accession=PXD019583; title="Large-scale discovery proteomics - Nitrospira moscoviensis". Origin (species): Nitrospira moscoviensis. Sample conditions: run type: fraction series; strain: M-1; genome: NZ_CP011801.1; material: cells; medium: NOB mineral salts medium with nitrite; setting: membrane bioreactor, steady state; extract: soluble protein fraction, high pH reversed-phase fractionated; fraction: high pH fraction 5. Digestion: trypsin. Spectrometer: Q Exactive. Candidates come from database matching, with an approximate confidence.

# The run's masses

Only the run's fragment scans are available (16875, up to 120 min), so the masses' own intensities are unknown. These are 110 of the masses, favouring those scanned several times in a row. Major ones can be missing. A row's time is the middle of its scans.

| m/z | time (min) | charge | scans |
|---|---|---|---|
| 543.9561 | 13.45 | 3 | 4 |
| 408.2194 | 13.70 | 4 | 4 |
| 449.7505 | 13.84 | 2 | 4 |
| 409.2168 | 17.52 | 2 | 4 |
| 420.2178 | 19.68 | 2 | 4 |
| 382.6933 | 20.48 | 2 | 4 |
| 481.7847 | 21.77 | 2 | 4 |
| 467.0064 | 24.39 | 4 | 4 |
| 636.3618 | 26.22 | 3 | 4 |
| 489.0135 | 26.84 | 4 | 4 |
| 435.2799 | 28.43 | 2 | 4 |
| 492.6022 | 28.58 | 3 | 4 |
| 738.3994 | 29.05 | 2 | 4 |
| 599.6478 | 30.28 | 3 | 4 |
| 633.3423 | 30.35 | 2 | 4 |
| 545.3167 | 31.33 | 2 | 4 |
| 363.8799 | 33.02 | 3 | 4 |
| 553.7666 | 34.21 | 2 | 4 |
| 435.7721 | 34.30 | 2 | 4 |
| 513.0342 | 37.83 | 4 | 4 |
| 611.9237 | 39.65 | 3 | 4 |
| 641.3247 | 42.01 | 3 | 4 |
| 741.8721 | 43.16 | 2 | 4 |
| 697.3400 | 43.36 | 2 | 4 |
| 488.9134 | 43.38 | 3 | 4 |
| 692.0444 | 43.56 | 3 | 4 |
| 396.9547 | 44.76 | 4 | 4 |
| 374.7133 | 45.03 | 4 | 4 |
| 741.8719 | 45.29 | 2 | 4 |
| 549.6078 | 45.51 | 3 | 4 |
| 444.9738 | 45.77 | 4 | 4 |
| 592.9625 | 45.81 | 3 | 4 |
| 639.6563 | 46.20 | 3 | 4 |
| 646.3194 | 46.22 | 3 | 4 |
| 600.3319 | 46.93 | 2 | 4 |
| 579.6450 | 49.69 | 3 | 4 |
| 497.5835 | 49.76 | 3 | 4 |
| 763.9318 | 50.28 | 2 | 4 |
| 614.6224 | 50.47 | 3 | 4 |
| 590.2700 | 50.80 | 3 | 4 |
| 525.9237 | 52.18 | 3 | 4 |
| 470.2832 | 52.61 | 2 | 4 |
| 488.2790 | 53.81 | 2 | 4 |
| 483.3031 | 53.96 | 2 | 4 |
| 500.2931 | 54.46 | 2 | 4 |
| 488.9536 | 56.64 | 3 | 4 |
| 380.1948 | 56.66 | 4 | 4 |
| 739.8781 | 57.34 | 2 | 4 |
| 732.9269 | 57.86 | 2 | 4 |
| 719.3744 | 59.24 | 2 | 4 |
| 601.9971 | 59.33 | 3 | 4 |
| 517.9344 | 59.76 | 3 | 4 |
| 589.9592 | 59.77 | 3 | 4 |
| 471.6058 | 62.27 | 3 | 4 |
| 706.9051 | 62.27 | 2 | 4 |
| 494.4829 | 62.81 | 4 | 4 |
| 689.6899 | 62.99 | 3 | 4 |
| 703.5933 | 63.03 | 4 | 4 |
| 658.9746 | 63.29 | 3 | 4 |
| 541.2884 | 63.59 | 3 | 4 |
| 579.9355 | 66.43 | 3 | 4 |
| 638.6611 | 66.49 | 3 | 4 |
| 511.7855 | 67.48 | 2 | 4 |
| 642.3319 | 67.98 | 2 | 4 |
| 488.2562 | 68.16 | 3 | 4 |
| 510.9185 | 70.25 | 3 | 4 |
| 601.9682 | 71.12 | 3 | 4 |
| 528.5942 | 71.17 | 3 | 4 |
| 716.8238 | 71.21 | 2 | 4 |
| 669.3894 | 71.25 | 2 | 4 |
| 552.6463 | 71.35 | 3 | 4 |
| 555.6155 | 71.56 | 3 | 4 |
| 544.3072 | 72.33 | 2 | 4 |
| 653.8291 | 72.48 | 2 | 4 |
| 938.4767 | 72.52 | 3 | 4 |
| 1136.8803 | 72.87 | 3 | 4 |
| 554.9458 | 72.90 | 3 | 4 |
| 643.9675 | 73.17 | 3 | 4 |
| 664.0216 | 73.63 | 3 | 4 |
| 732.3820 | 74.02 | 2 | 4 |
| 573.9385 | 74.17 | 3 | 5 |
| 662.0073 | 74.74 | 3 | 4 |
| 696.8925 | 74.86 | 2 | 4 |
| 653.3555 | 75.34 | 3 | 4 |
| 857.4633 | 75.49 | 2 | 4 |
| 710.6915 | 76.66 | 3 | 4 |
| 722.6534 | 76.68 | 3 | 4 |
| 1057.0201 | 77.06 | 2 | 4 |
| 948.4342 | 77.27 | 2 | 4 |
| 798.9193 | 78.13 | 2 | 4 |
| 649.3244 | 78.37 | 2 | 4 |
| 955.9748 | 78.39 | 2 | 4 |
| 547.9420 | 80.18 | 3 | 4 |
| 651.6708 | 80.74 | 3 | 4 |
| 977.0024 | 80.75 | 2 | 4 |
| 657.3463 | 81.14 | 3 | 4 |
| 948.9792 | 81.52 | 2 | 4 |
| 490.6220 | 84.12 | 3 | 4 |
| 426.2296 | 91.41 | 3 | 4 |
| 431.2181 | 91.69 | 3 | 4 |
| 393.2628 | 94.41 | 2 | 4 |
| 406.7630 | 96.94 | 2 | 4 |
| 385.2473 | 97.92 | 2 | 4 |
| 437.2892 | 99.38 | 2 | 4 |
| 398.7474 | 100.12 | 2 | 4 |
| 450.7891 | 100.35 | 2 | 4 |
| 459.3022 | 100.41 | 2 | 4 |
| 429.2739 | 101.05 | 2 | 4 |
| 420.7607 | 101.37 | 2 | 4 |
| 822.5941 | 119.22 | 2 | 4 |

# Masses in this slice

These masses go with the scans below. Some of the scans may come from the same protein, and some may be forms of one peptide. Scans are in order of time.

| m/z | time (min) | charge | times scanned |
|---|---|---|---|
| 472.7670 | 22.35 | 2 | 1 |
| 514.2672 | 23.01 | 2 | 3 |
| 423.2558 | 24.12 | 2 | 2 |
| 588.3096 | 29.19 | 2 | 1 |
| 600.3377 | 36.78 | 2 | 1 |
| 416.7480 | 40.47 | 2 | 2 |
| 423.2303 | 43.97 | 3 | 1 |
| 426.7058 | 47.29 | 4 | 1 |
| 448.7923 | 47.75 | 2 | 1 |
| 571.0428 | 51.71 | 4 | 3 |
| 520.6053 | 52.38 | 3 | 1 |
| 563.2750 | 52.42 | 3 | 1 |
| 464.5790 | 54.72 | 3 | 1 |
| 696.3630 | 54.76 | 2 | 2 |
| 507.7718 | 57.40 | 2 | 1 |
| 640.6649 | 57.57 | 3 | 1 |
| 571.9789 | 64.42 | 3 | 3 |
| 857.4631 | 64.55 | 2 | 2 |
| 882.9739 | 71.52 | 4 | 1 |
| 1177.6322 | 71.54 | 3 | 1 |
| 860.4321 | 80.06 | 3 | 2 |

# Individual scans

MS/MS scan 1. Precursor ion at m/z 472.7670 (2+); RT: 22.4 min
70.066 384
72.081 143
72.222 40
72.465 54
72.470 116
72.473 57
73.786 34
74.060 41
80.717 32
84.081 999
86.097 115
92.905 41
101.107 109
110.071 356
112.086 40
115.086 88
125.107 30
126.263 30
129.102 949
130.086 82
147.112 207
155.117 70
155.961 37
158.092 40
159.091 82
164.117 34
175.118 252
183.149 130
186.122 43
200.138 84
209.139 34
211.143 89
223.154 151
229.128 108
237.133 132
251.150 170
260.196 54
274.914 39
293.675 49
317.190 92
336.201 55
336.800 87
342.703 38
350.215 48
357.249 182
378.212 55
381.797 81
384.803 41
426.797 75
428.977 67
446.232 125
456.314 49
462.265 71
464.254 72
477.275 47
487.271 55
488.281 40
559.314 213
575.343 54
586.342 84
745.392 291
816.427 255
Assignments: 84.081: immonium K-NH3 | 745.392: y6+ | 816.427: y7+ | 175.118: y1+ | 559.314: y5+ | 446.232: y4+ | 86.097: immonium L/I | 101.107: a1+ | 229.128: y2-NH3+ | 317.190: y3+ | 200.138: b2+ | 159.091: immonium W | 464.254: p-NH3++ | 158.092: y1-NH3+ | 112.086: immonium R-NH3
Best match: KAWLEAAR 0.99
Likely co-fragmented peptide: HLVHVPLK, charge 2, m/z 471.79; its peaks: 147.112: y1+ | 251.150: b2+ | 260.196: y2+ | 350.215: b3+ | 357.249: y3+ | 456.314: y4+ | 487.271: b4+ | 586.342: b5+

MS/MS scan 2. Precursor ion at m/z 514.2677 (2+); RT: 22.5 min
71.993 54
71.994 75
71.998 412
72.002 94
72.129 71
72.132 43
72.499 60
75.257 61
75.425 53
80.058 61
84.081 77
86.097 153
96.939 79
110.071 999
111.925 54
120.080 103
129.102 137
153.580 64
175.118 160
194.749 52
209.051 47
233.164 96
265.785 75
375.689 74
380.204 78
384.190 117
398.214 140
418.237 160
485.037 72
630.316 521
Assignments: 110.071: immonium H | 630.316: y6+ | 175.118: y1+ | 418.237: y4+ | 86.097: immonium L/I | 398.214: b3+ | 384.190: y7++ | 120.080: immonium F | 233.164: a2+ | 380.204: b3-H2O+
Best match: FIHPDGSVR 0.99

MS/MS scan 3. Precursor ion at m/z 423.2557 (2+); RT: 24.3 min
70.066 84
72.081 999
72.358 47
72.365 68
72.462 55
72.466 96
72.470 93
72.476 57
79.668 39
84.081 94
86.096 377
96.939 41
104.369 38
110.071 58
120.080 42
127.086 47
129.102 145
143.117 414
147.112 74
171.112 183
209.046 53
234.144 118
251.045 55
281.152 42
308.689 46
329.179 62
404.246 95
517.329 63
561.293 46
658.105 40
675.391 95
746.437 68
Assignments: 72.081: immonium V | 143.117: a2+ | 86.096: immonium L/I | 171.112: b2+ | 129.102: y1-H2O+ | 234.144: y2+ | 675.391: y7+ | 404.246: y4+ | 84.081: immonium K-NH3 | 147.112: y1+ | 746.437: y8+ | 517.329: y5+ | 329.179: b4+
Best match: VASALGLSK 0.99

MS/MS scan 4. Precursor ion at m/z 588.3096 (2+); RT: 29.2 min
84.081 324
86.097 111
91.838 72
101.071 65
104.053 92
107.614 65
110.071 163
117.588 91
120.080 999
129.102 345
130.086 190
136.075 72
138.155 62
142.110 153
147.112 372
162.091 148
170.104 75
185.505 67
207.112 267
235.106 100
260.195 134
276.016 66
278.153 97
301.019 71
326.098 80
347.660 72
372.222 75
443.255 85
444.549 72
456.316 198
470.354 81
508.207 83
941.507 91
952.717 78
Assignments: 120.080: immonium F | 147.112: y1+ | 129.102: y1-H2O+ | 84.081: immonium K-NH3 | 207.112: a2+ | 456.316: y4+ | 130.086: y1-NH3+ | 110.071: immonium H | 260.195: y2+ | 86.097: immonium L/I | 235.106: b2+ | 941.507: y9+ | 136.075: immonium Y
Best match: FSGGAYHPVLK 0.90

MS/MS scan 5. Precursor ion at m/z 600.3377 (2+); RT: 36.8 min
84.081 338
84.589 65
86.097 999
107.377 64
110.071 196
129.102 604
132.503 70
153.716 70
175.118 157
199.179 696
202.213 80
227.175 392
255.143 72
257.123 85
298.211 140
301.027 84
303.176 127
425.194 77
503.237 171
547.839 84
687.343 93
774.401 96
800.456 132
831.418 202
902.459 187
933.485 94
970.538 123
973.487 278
Assignments: 86.097: immonium L/I | 199.179: a2+ | 227.175: b2+ | 973.487: y10+ | 831.418: y8+ | 902.459: y9+ | 175.118: y1+ | 298.211: b3+ | 303.176: y2+ | 774.401: y7+ | 257.123: internal-AAGG
Best match: LIAAGGLTAEQR 0.99

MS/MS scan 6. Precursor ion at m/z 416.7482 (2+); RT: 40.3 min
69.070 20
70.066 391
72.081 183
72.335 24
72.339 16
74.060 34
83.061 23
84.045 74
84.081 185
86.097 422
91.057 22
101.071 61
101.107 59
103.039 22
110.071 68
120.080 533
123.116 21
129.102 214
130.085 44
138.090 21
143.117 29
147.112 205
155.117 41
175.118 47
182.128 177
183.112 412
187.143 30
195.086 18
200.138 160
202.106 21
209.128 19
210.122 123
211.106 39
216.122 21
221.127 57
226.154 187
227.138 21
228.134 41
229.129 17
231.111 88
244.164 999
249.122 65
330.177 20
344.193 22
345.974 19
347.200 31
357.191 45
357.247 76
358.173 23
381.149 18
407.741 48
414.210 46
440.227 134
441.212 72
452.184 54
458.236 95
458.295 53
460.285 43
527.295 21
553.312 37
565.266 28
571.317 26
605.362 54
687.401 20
Assignments: 244.164: y2+ | 120.080: immonium F | 86.097: immonium L/I | 70.066: immonium P | 129.102: y1-H2O+ | 147.112: y1+ | 226.154: y2-H2O+ | 84.081: immonium K-NH3 | 72.081: immonium V | 200.138: a2+ | 210.122: b2-H2O+ | 458.236: b4-H2O+ | 231.111: internal-FT-H2O | 357.247: y3+ | 84.045: immonium Q-NH3 | 249.122: internal-FT | 101.071: a1+ | 101.107: immonium K | 221.127: internal-FT-CO | 605.362: y5+ | 458.295: y4+ | 407.741: p-H2O++ | 357.191: b3-H2O+ | 130.085: y1-NH3+ | 228.134: b2+ | 211.106: b2-NH3+ | 74.060: immonium T | 571.317: b5-H2O+ | 358.173: b3-NH3+ | 227.138: y2-NH3+ | 687.401: y6-NH3+
Best match: QVFTIPK 0.99

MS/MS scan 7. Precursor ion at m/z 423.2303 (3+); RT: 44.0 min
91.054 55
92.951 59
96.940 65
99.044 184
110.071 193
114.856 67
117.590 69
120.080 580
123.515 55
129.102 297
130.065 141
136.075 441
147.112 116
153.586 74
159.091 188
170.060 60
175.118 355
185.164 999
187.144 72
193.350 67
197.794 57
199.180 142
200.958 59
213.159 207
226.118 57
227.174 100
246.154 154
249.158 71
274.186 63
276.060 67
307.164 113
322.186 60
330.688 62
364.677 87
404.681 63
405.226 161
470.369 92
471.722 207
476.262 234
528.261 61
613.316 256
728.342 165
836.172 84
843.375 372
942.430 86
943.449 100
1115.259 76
Assignments: 185.164: a2+ | 843.375: y7+ | 175.118: y1+ | 613.316: y5+ | 476.262: y4+ | 213.159: b2+ | 471.722: y8++ | 110.071: immonium H | 728.342: y6+ | 405.226: y3+ | 199.180: internal-LL-CO | 307.164: y5++ | 227.174: internal-LL | 364.677: y6++ | 942.430: y8+ | 274.186: y2+ | 528.261: y9++
Best match: VLLVDDHAMVR 0.99

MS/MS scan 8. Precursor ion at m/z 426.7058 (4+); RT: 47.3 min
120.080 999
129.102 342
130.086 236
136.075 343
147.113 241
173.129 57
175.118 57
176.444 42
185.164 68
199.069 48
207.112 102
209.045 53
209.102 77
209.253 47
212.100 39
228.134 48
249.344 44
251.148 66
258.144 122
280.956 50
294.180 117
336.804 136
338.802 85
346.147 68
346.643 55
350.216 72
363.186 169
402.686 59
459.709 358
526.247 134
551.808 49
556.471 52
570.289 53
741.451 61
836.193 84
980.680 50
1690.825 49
Assignments: 120.080: immonium F | 459.709: b7++ | 136.075: immonium Y | 129.102: y1-H2O+ | 147.113: y1+ | 130.086: y1-NH3+ | 363.186: y3+ | 526.247: y4+ | 258.144: y2-H2O+ | 346.147: b5++ | 251.148: internal-HI | 402.686: b6++ | 228.134: internal-IN
Best match: M(+15.99)KDYHINIFYSEK 0.99

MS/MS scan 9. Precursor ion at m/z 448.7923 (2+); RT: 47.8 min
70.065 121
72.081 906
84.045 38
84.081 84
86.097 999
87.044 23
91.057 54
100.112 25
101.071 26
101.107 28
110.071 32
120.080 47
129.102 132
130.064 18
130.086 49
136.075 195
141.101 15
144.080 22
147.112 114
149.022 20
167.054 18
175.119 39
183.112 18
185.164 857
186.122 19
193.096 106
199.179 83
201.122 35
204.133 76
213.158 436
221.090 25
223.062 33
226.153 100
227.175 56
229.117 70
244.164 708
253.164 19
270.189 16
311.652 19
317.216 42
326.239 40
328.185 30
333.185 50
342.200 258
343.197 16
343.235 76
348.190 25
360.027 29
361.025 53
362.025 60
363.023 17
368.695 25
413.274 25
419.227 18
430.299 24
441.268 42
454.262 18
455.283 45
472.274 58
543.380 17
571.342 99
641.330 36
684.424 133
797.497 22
Assignments: 86.097: immonium L/I | 72.081: immonium V | 185.164: a2+ | 244.164: y2+ | 213.158: b2+ | 342.200: internal-LVE | 684.424: y6+ | 129.102: y1-H2O+ | 70.065: immonium P | 147.112: y1+ | 226.153: y2-H2O+ | 571.342: y5+ | 84.081: immonium K-NH3 | 199.179: internal-LL-CO | 343.235: y3+ | 229.117: internal-VE | 472.274: y4+ | 227.175: internal-LL | 130.086: y1-NH3+ | 455.283: internal-LLVE | 441.268: internal-LVEV | 326.239: b3+ | 84.045: immonium E-H2O | 201.122: internal-VE-CO | 328.185: internal-VEV | 101.107: immonium K | 454.262: y4-H2O+
Best match: VLLVEVPK 0.99
Likely co-fragmented peptide: LRQQDYLLLGK, charge 3, m/z 449.60; its peaks: 204.133: y2+ | 270.189: b2+ | 317.216: y3+ | 430.299: y4+ | 543.380: y5+ | 641.330: b5+

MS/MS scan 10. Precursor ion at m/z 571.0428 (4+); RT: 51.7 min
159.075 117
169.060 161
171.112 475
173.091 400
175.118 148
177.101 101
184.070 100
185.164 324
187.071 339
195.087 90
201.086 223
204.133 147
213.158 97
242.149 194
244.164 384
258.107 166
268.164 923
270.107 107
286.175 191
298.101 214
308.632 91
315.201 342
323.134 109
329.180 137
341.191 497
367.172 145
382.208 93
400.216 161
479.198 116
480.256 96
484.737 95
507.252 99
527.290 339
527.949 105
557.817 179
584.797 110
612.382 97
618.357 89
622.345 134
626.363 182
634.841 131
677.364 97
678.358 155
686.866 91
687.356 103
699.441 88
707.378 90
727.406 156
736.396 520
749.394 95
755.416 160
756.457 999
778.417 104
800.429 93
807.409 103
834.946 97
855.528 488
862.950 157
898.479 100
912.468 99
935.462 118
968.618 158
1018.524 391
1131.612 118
Assignments: 268.164: internal-VSV-H2O | 341.191: y3+ | 171.112: b2+ | 1018.524: y10+ | 527.290: y5+ | 242.149: internal-IGA | 286.175: internal-VSV | 626.363: y6+ | 258.107: internal-AEG | 400.216: internal-GITQ | 862.950: y17++ | 727.406: y7+ | 204.133: y2+ | 367.172: internal-TQH | 329.180: internal-GGIT | 634.841: y12++ | 1131.612: y11+ | 898.479: y18++ | 480.256: internal-ITQH | 749.394: y14++
Best match: VAEGEAGGITQHIGAYTVSVHGK 0.99

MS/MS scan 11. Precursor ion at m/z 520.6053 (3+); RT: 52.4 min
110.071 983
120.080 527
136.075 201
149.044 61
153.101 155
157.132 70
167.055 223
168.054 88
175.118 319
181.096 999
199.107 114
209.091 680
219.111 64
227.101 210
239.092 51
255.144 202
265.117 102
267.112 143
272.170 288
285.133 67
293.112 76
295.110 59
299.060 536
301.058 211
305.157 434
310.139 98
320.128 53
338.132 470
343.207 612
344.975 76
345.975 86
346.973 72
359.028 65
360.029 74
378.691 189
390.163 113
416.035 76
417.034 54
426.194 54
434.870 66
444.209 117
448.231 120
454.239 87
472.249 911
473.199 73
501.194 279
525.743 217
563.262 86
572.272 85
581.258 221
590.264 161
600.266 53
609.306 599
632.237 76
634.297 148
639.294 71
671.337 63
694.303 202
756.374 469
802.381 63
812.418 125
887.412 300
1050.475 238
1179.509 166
Assignments: 175.118: y1+ | 634.297: y5+ | 812.418: b8+ | 448.231: y3+ | 563.262: y4+ | 671.337: y12-NH3++
Best match: SIRPDATAIADLC(+57.02)R as its M+1 isotope 0.65 or none of these 0.35

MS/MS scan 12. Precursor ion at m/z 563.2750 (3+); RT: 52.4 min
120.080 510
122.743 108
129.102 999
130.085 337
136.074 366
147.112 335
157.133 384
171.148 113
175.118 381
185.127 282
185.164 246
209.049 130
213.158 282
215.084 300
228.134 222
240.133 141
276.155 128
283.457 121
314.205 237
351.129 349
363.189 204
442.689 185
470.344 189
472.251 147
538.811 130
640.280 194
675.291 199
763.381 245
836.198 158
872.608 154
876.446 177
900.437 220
Assignments: 129.102: y1-H2O+ | 120.080: immonium F | 136.074: immonium Y | 130.085: y1-NH3+ | 147.112: y1+ | 900.437: y7+ | 363.189: y3+ | 675.291: b5+ | 276.155: y2+
Best match: MKDYHINIFYSEK 0.90

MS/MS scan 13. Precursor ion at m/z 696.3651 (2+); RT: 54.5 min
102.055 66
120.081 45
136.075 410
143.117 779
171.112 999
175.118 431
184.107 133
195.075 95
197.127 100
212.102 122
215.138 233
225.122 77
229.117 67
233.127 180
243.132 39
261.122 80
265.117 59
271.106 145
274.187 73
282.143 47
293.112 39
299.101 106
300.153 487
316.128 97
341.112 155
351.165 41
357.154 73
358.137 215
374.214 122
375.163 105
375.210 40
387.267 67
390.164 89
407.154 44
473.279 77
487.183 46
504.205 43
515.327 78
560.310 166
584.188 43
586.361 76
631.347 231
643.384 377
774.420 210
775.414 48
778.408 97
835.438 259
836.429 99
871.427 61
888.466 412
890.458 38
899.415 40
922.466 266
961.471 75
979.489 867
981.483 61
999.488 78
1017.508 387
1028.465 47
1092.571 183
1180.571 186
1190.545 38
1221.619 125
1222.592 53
Assignments: 171.112: b2+ | 979.489: y10+ | 143.117: a2+ | 300.153: b3+ | 175.118: y1+ | 922.466: y9+ | 835.438: y8+ | 215.138: internal-EI-CO | 631.347: y6+ | 1092.571: y11+ | 560.310: y5+ | 1221.619: y12+ | 374.214: y3+ | 778.408: y7+ | 225.122: internal-EI-H2O | 473.279: y4+ | 961.471: y10-H2O+ | 229.117: internal-VE | 102.055: immonium E | 282.143: b3-H2O+ | 120.081: immonium F | 243.132: internal-EI
Best match: AVEIGSGFASVAQR 0.99
Likely co-fragmented peptide: NPYENMGAQLVR, charge 2, m/z 696.34; its peaks: 212.102: b2+ | 274.187: y2+ | 375.163: b3+ | 387.267: y3+ | 504.205: b4+ | 515.327: y4+ | 586.361: y5+ | 643.384: y6+ | 774.420: y7+ | 888.466: y8+ | 1017.508: y9+ | 1180.571: y10+

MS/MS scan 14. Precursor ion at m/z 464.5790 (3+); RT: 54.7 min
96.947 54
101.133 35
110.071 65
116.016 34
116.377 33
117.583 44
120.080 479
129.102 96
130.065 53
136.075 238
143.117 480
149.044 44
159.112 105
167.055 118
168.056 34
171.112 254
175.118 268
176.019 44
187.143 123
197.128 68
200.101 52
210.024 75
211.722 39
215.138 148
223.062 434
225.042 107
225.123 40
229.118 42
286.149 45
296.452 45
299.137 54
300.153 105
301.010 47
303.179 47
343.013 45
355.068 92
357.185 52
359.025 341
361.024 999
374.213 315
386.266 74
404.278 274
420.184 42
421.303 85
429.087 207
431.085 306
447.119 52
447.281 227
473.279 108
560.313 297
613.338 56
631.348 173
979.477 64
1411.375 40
The same neutral mass as scan 13, at another charge and at about the same time. Shared peaks include that scan's b2+, b3+, y1+, y3+, y4+, y5+ and y6+.
Assignments: 143.117: a2+ | 120.080: immonium F | 374.213: y3+ | 560.313: y5+ | 175.118: y1+ | 171.112: b2+ | 631.348: y6+ | 473.279: y4+ | 300.153: b3+ | 613.338: y6-H2O+ | 357.185: y3-NH3+ | 303.179: y2+ | 286.149: y2-NH3+
Best match: AVEIGSGFASVAQR 0.99

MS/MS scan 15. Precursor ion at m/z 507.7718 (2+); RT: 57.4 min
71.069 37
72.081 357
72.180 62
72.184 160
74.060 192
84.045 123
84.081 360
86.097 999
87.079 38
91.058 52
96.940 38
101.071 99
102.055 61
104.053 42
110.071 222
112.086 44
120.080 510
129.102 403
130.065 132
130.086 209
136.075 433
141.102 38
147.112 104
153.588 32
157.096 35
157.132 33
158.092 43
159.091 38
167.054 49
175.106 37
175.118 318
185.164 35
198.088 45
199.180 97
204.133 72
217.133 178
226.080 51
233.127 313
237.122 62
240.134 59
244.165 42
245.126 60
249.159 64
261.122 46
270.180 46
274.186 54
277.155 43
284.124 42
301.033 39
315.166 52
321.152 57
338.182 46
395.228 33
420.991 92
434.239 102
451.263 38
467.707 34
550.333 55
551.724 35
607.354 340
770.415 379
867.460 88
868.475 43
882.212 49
Assignments: 86.097: immonium L/I | 120.080: immonium F | 136.075: immonium Y | 129.102: internal-GV-CO | 770.415: y6+ | 72.081: immonium V | 607.354: y5+ | 175.118: y1+ | 233.127: internal-PY-CO | 217.133: a2+ | 434.239: y7++ | 867.460: y7+ | 249.159: internal-IY-CO | 245.126: b2+ | 321.152: y2-NH3+ | 550.333: y4+ | 261.122: internal-PY | 270.180: internal-GVI | 338.182: y2+ | 112.086: immonium R-NH3 | 158.092: y1-NH3+ | 277.155: internal-IY | 451.263: y3+ | 157.096: internal-GV
Best match: FPYGVIYR 0.99

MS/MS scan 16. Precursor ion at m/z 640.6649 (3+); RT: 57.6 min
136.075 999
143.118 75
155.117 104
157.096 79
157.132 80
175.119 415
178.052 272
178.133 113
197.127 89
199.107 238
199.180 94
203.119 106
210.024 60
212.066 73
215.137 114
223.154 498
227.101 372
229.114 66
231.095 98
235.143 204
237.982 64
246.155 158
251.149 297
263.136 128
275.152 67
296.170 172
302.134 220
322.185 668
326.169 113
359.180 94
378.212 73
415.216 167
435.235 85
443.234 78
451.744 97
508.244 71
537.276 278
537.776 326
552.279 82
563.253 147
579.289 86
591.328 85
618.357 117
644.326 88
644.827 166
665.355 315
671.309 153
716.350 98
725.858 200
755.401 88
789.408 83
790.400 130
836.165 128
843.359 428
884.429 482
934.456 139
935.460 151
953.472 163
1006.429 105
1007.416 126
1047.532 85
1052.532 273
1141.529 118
Assignments: 322.185: y2+ | 223.154: a2+ | 884.429: y8+ | 175.119: y1+ | 665.355: b6+ | 251.149: b2+ | 302.134: internal-TEA | 415.216: internal-ITEA | 563.253: internal-PAHAAD | 790.400: b16-H2O++ | 1141.529: y11+ | 716.350: y6+ | 579.289: y5+ | 552.279: b5+ | 508.244: y4+
Best match: HITEALIAADPAHAADFR as its M+1 isotope 0.90

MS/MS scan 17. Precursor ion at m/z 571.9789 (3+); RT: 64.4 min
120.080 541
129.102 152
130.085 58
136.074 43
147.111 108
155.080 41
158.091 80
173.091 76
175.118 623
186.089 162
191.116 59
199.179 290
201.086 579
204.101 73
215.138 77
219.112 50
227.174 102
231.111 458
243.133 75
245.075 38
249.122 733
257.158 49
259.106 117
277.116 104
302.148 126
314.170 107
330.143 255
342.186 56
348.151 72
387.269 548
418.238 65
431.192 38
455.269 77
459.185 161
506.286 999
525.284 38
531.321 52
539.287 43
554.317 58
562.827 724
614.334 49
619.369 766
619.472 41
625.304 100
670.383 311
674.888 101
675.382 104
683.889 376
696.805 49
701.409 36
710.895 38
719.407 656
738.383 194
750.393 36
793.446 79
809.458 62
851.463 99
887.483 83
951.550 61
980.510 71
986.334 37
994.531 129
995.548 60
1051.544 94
Assignments: 506.286: y9++ | 619.369: y11++ | 249.122: a2+ | 562.827: y10++ | 719.407: y13++ | 175.118: y1+ | 201.086: internal-AE | 387.269: y3+ | 120.080: immonium F | 683.889: y12++ | 670.383: y6+ | 199.179: internal-LI-CO | 330.143: b3-H2O+ | 459.185: b4-H2O+ | 994.531: y9-NH3+ | 259.106: b2-H2O+ | 314.170: internal-AEL | 675.382: y12-NH3++ | 277.116: b2+ | 227.174: internal-LI | 674.888: y12-H2O++ | 158.091: y1-NH3+ | 215.138: internal-EL-CO | 455.269: internal-IGQR | 173.091: internal-AE-CO | 243.133: internal-EL | 348.151: b3+ | 809.458: y7-NH3+ | 191.116: internal-FA-CO | 554.317: y10-NH3++ | 342.186: internal-GQR | 219.112: internal-FA | 257.158: y2-NH3+ | 710.895: y13-NH3++
Best match: EFAELIGQRPADIVR 0.99

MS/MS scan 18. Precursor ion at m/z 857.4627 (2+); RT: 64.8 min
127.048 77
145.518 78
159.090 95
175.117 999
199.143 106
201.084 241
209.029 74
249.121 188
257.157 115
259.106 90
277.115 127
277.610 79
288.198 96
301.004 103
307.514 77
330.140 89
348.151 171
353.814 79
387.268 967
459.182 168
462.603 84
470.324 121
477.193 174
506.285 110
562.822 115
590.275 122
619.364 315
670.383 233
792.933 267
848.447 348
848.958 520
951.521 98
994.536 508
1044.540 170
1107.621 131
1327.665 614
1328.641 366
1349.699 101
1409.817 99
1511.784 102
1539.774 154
The same neutral mass as scan 17, in a different charge state and at about the same time. Shared peaks include that scan's b2+, b3+, y1+, y3+, y6+, y9++, y10++ and y11++.
Assignments: 175.117: y1+ | 387.268: y3+ | 1327.665: b12+ | 848.958: p-NH3++ | 994.536: y9-NH3+ | 848.447: p-H2O++ | 619.364: y11++ | 792.933: y14++ | 201.084: internal-AE | 670.383: y6+ | 249.121: a2+ | 477.193: b4+ | 348.151: b3+ | 1044.540: b9+ | 459.182: b4-H2O+ | 1107.621: y10-NH3+ | 277.115: b2+ | 590.275: b5+ | 562.822: y10++ | 257.157: y2-NH3+ | 506.285: y9++ | 259.106: b2-H2O+ | 330.140: b3-H2O+
Best match: EFAELIGQRPADIVR 0.99

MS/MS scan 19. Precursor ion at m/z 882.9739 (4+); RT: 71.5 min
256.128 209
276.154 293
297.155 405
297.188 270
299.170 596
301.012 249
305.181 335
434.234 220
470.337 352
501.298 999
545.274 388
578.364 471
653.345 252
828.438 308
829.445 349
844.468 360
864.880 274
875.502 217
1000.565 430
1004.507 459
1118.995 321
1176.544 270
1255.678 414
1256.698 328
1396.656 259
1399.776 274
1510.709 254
Assignments: 501.298: y5+ | 578.364: internal-PAKPLA | 1004.507: b11+ | 1000.565: y10+ | 1255.678: y13+ | 297.155: internal-PAQ | 545.274: b6-H2O+ | 844.468: y8+ | 305.181: y3+ | 828.438: b9-H2O+ | 297.188: internal-PAK | 434.234: internal-PAPPA | 256.128: internal-PAS
Best match: EPAPPASVPSAPAVEPAKPLAPAQPSAGVTLEPVTGK 0.60 or none of these 0.40

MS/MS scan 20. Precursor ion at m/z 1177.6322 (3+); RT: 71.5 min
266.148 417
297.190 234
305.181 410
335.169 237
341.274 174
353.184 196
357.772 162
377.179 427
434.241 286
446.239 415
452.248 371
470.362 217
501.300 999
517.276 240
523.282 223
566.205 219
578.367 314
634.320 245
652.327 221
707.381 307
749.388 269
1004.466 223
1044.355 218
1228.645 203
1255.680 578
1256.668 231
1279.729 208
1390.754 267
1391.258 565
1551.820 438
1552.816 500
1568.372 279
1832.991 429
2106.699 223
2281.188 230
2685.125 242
Assignments: 501.300: y5+ | 1255.680: y13+ | 1391.258: y29++ 13C | 1552.816: y16+ 13C | 1551.820: y16+ | 1832.991: y19+ | 377.179: b4-H2O+ | 266.148: internal-PAP | 305.181: y3+ | 452.248: internal-PPASV | 578.367: internal-PAKPLA | 749.388: b8+ | 1390.754: y29++ | 297.190: internal-PAK | 1256.668: b27-NH3++ | 523.282: internal-PSAPAV
Best match: EPAPPASVPSAPAVEPAKPLAPAQPSAGVTLEPVTGK as its M+2 isotope 0.60 or none of these 0.40

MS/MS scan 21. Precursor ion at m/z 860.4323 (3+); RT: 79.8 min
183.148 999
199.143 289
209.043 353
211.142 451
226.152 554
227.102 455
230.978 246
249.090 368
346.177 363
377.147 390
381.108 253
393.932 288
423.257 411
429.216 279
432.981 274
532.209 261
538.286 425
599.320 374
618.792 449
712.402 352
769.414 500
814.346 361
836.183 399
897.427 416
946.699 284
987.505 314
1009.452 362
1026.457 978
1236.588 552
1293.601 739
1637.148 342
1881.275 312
Assignments: 1026.457: y8+ | 1293.601: y11+ | 1236.588: y10+ | 618.792: y10++ | 538.286: y4+ | 897.427: y7+ | 423.257: y3+ | 377.147: internal-M(+15.99)TQ | 346.177: b3+ | 712.402: internal-PKPEFL | 199.143: b2+ | 429.216: b4-H2O+
Best match: VVM(+15.99)TQPKPEFLGPIEETEDLYK 0.90

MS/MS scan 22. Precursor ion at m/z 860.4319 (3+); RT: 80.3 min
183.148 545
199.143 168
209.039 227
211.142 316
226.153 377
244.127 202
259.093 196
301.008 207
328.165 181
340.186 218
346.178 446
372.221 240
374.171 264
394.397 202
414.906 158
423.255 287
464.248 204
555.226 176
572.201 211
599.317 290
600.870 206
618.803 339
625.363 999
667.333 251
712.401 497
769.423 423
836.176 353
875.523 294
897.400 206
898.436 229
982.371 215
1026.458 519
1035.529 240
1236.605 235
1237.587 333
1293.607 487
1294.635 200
The same precursor as scan 21 and at about the same time. Shared peaks include that scan's b2+, b3+, y3+, y8+, y10+, y10++ and y11+.
Assignments: 1026.458: y8+ | 712.401: internal-PKPEFL | 1293.607: y11+ | 346.178: b3+ | 618.803: y10++ | 599.317: internal-PKPEF | 423.255: y3+ | 374.171: internal-PEF | 667.333: y5+ | 1236.605: y10+ | 340.186: internal-PIE | 328.165: b3-H2O+ | 199.143: b2+
Best match: VVM(+15.99)TQPKPEFLGPIEETEDLYK 0.90

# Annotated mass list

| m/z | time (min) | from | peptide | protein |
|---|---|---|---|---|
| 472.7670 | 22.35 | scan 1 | KAWLEAAR | HicB-like antitoxin of toxin-antitoxin system domain-containing protein (A0A0K2GH75) |
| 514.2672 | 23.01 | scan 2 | FIHPDGSVR | histidine kinase (A0A0K2GFN3) |
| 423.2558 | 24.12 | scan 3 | VASALGLSK | yddE |
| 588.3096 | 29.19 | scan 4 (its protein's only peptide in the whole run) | FSGGAYHPVLK | ParB-like N-terminal domain-containing protein (A0A0K2G6C6) (rests on one peptide) |
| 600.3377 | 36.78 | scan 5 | LIAAGGLTAEQR | histidine kinase (A0A0K2GFN3) |
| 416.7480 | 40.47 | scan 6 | QVFTIPK | infB |
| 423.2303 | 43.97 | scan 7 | VLLVDDHAMVR | histidine kinase (A0A0K2GFN3) |
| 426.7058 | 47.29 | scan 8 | M(+15.99)KDYHINIFYSEK | HicB-like antitoxin of toxin-antitoxin system domain-containing protein (A0A0K2GH75) |
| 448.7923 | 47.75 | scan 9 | VLLVEVPK | Putative Zn-dependent peptidase, M16 family (A0A0K2GHZ8) |
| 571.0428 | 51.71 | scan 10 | VAEGEAGGITQHIGAYTVSVHGK | infB |
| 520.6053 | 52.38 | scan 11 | SIRPDATAIADLC(+57.02)R as its M+1 isotope (uncertain) | yddE, if the peptide is right |
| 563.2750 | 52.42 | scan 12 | MKDYHINIFYSEK | HicB-like antitoxin of toxin-antitoxin system domain-containing protein (A0A0K2GH75) |
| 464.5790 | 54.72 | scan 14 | AVEIGSGFASVAQR | aroC |
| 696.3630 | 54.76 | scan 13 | AVEIGSGFASVAQR | aroC |
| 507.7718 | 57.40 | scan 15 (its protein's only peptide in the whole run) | FPYGVIYR | Plasmid stabilization system protein (A0A0K2GBH6) (rests on one peptide) |
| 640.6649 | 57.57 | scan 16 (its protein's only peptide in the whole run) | HITEALIAADPAHAADFR as its M+1 isotope | Putative Manganese transport system, periplasmic binding component (A0A0K2G717) (rests on one peptide) |
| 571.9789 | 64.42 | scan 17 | EFAELIGQRPADIVR | infB |
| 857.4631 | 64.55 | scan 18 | EFAELIGQRPADIVR | infB |
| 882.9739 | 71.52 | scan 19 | EPAPPASVPSAPAVEPAKPLAPAQPSAGVTLEPVTGK (uncertain) | infB, if the peptide is right |
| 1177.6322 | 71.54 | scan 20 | EPAPPASVPSAPAVEPAKPLAPAQPSAGVTLEPVTGK as its M+2 isotope (uncertain) | infB, if the peptide is right |
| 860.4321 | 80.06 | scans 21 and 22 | VVM(+15.99)TQPKPEFLGPIEETEDLYK | yddE |

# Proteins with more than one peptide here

- Scans 1, 8 and 12: 2 peptides of HicB-like antitoxin of toxin-antitoxin system domain-containing protein (NITMOv2_3925, A0A0K2GH75). These scans cover residues 1-13 and 46-53 of its 73 residues.
- Scans 2, 5 and 7: 3 peptides of histidine kinase (NITMOv2_3271, A0A0K2GFN3). These scans cover residues 227-235, 328-339 and 1504-1514 of its 1622 residues.
- Scans 3, 21 and 22: 2 peptides of Putative isomerase (yddE, A0A0K2GC12). These scans cover residues 127-157 of its 309 residues. Scan 11 may belong here too.
- Scans 6, 10, 17 and 18: 3 peptides of Translation initiation factor IF-2 (infB, A0A0K2GJQ7). These scans cover residues 266-280, 364-386 and 750-756 of its 838 residues. Scans 19 and 20 may belong here too.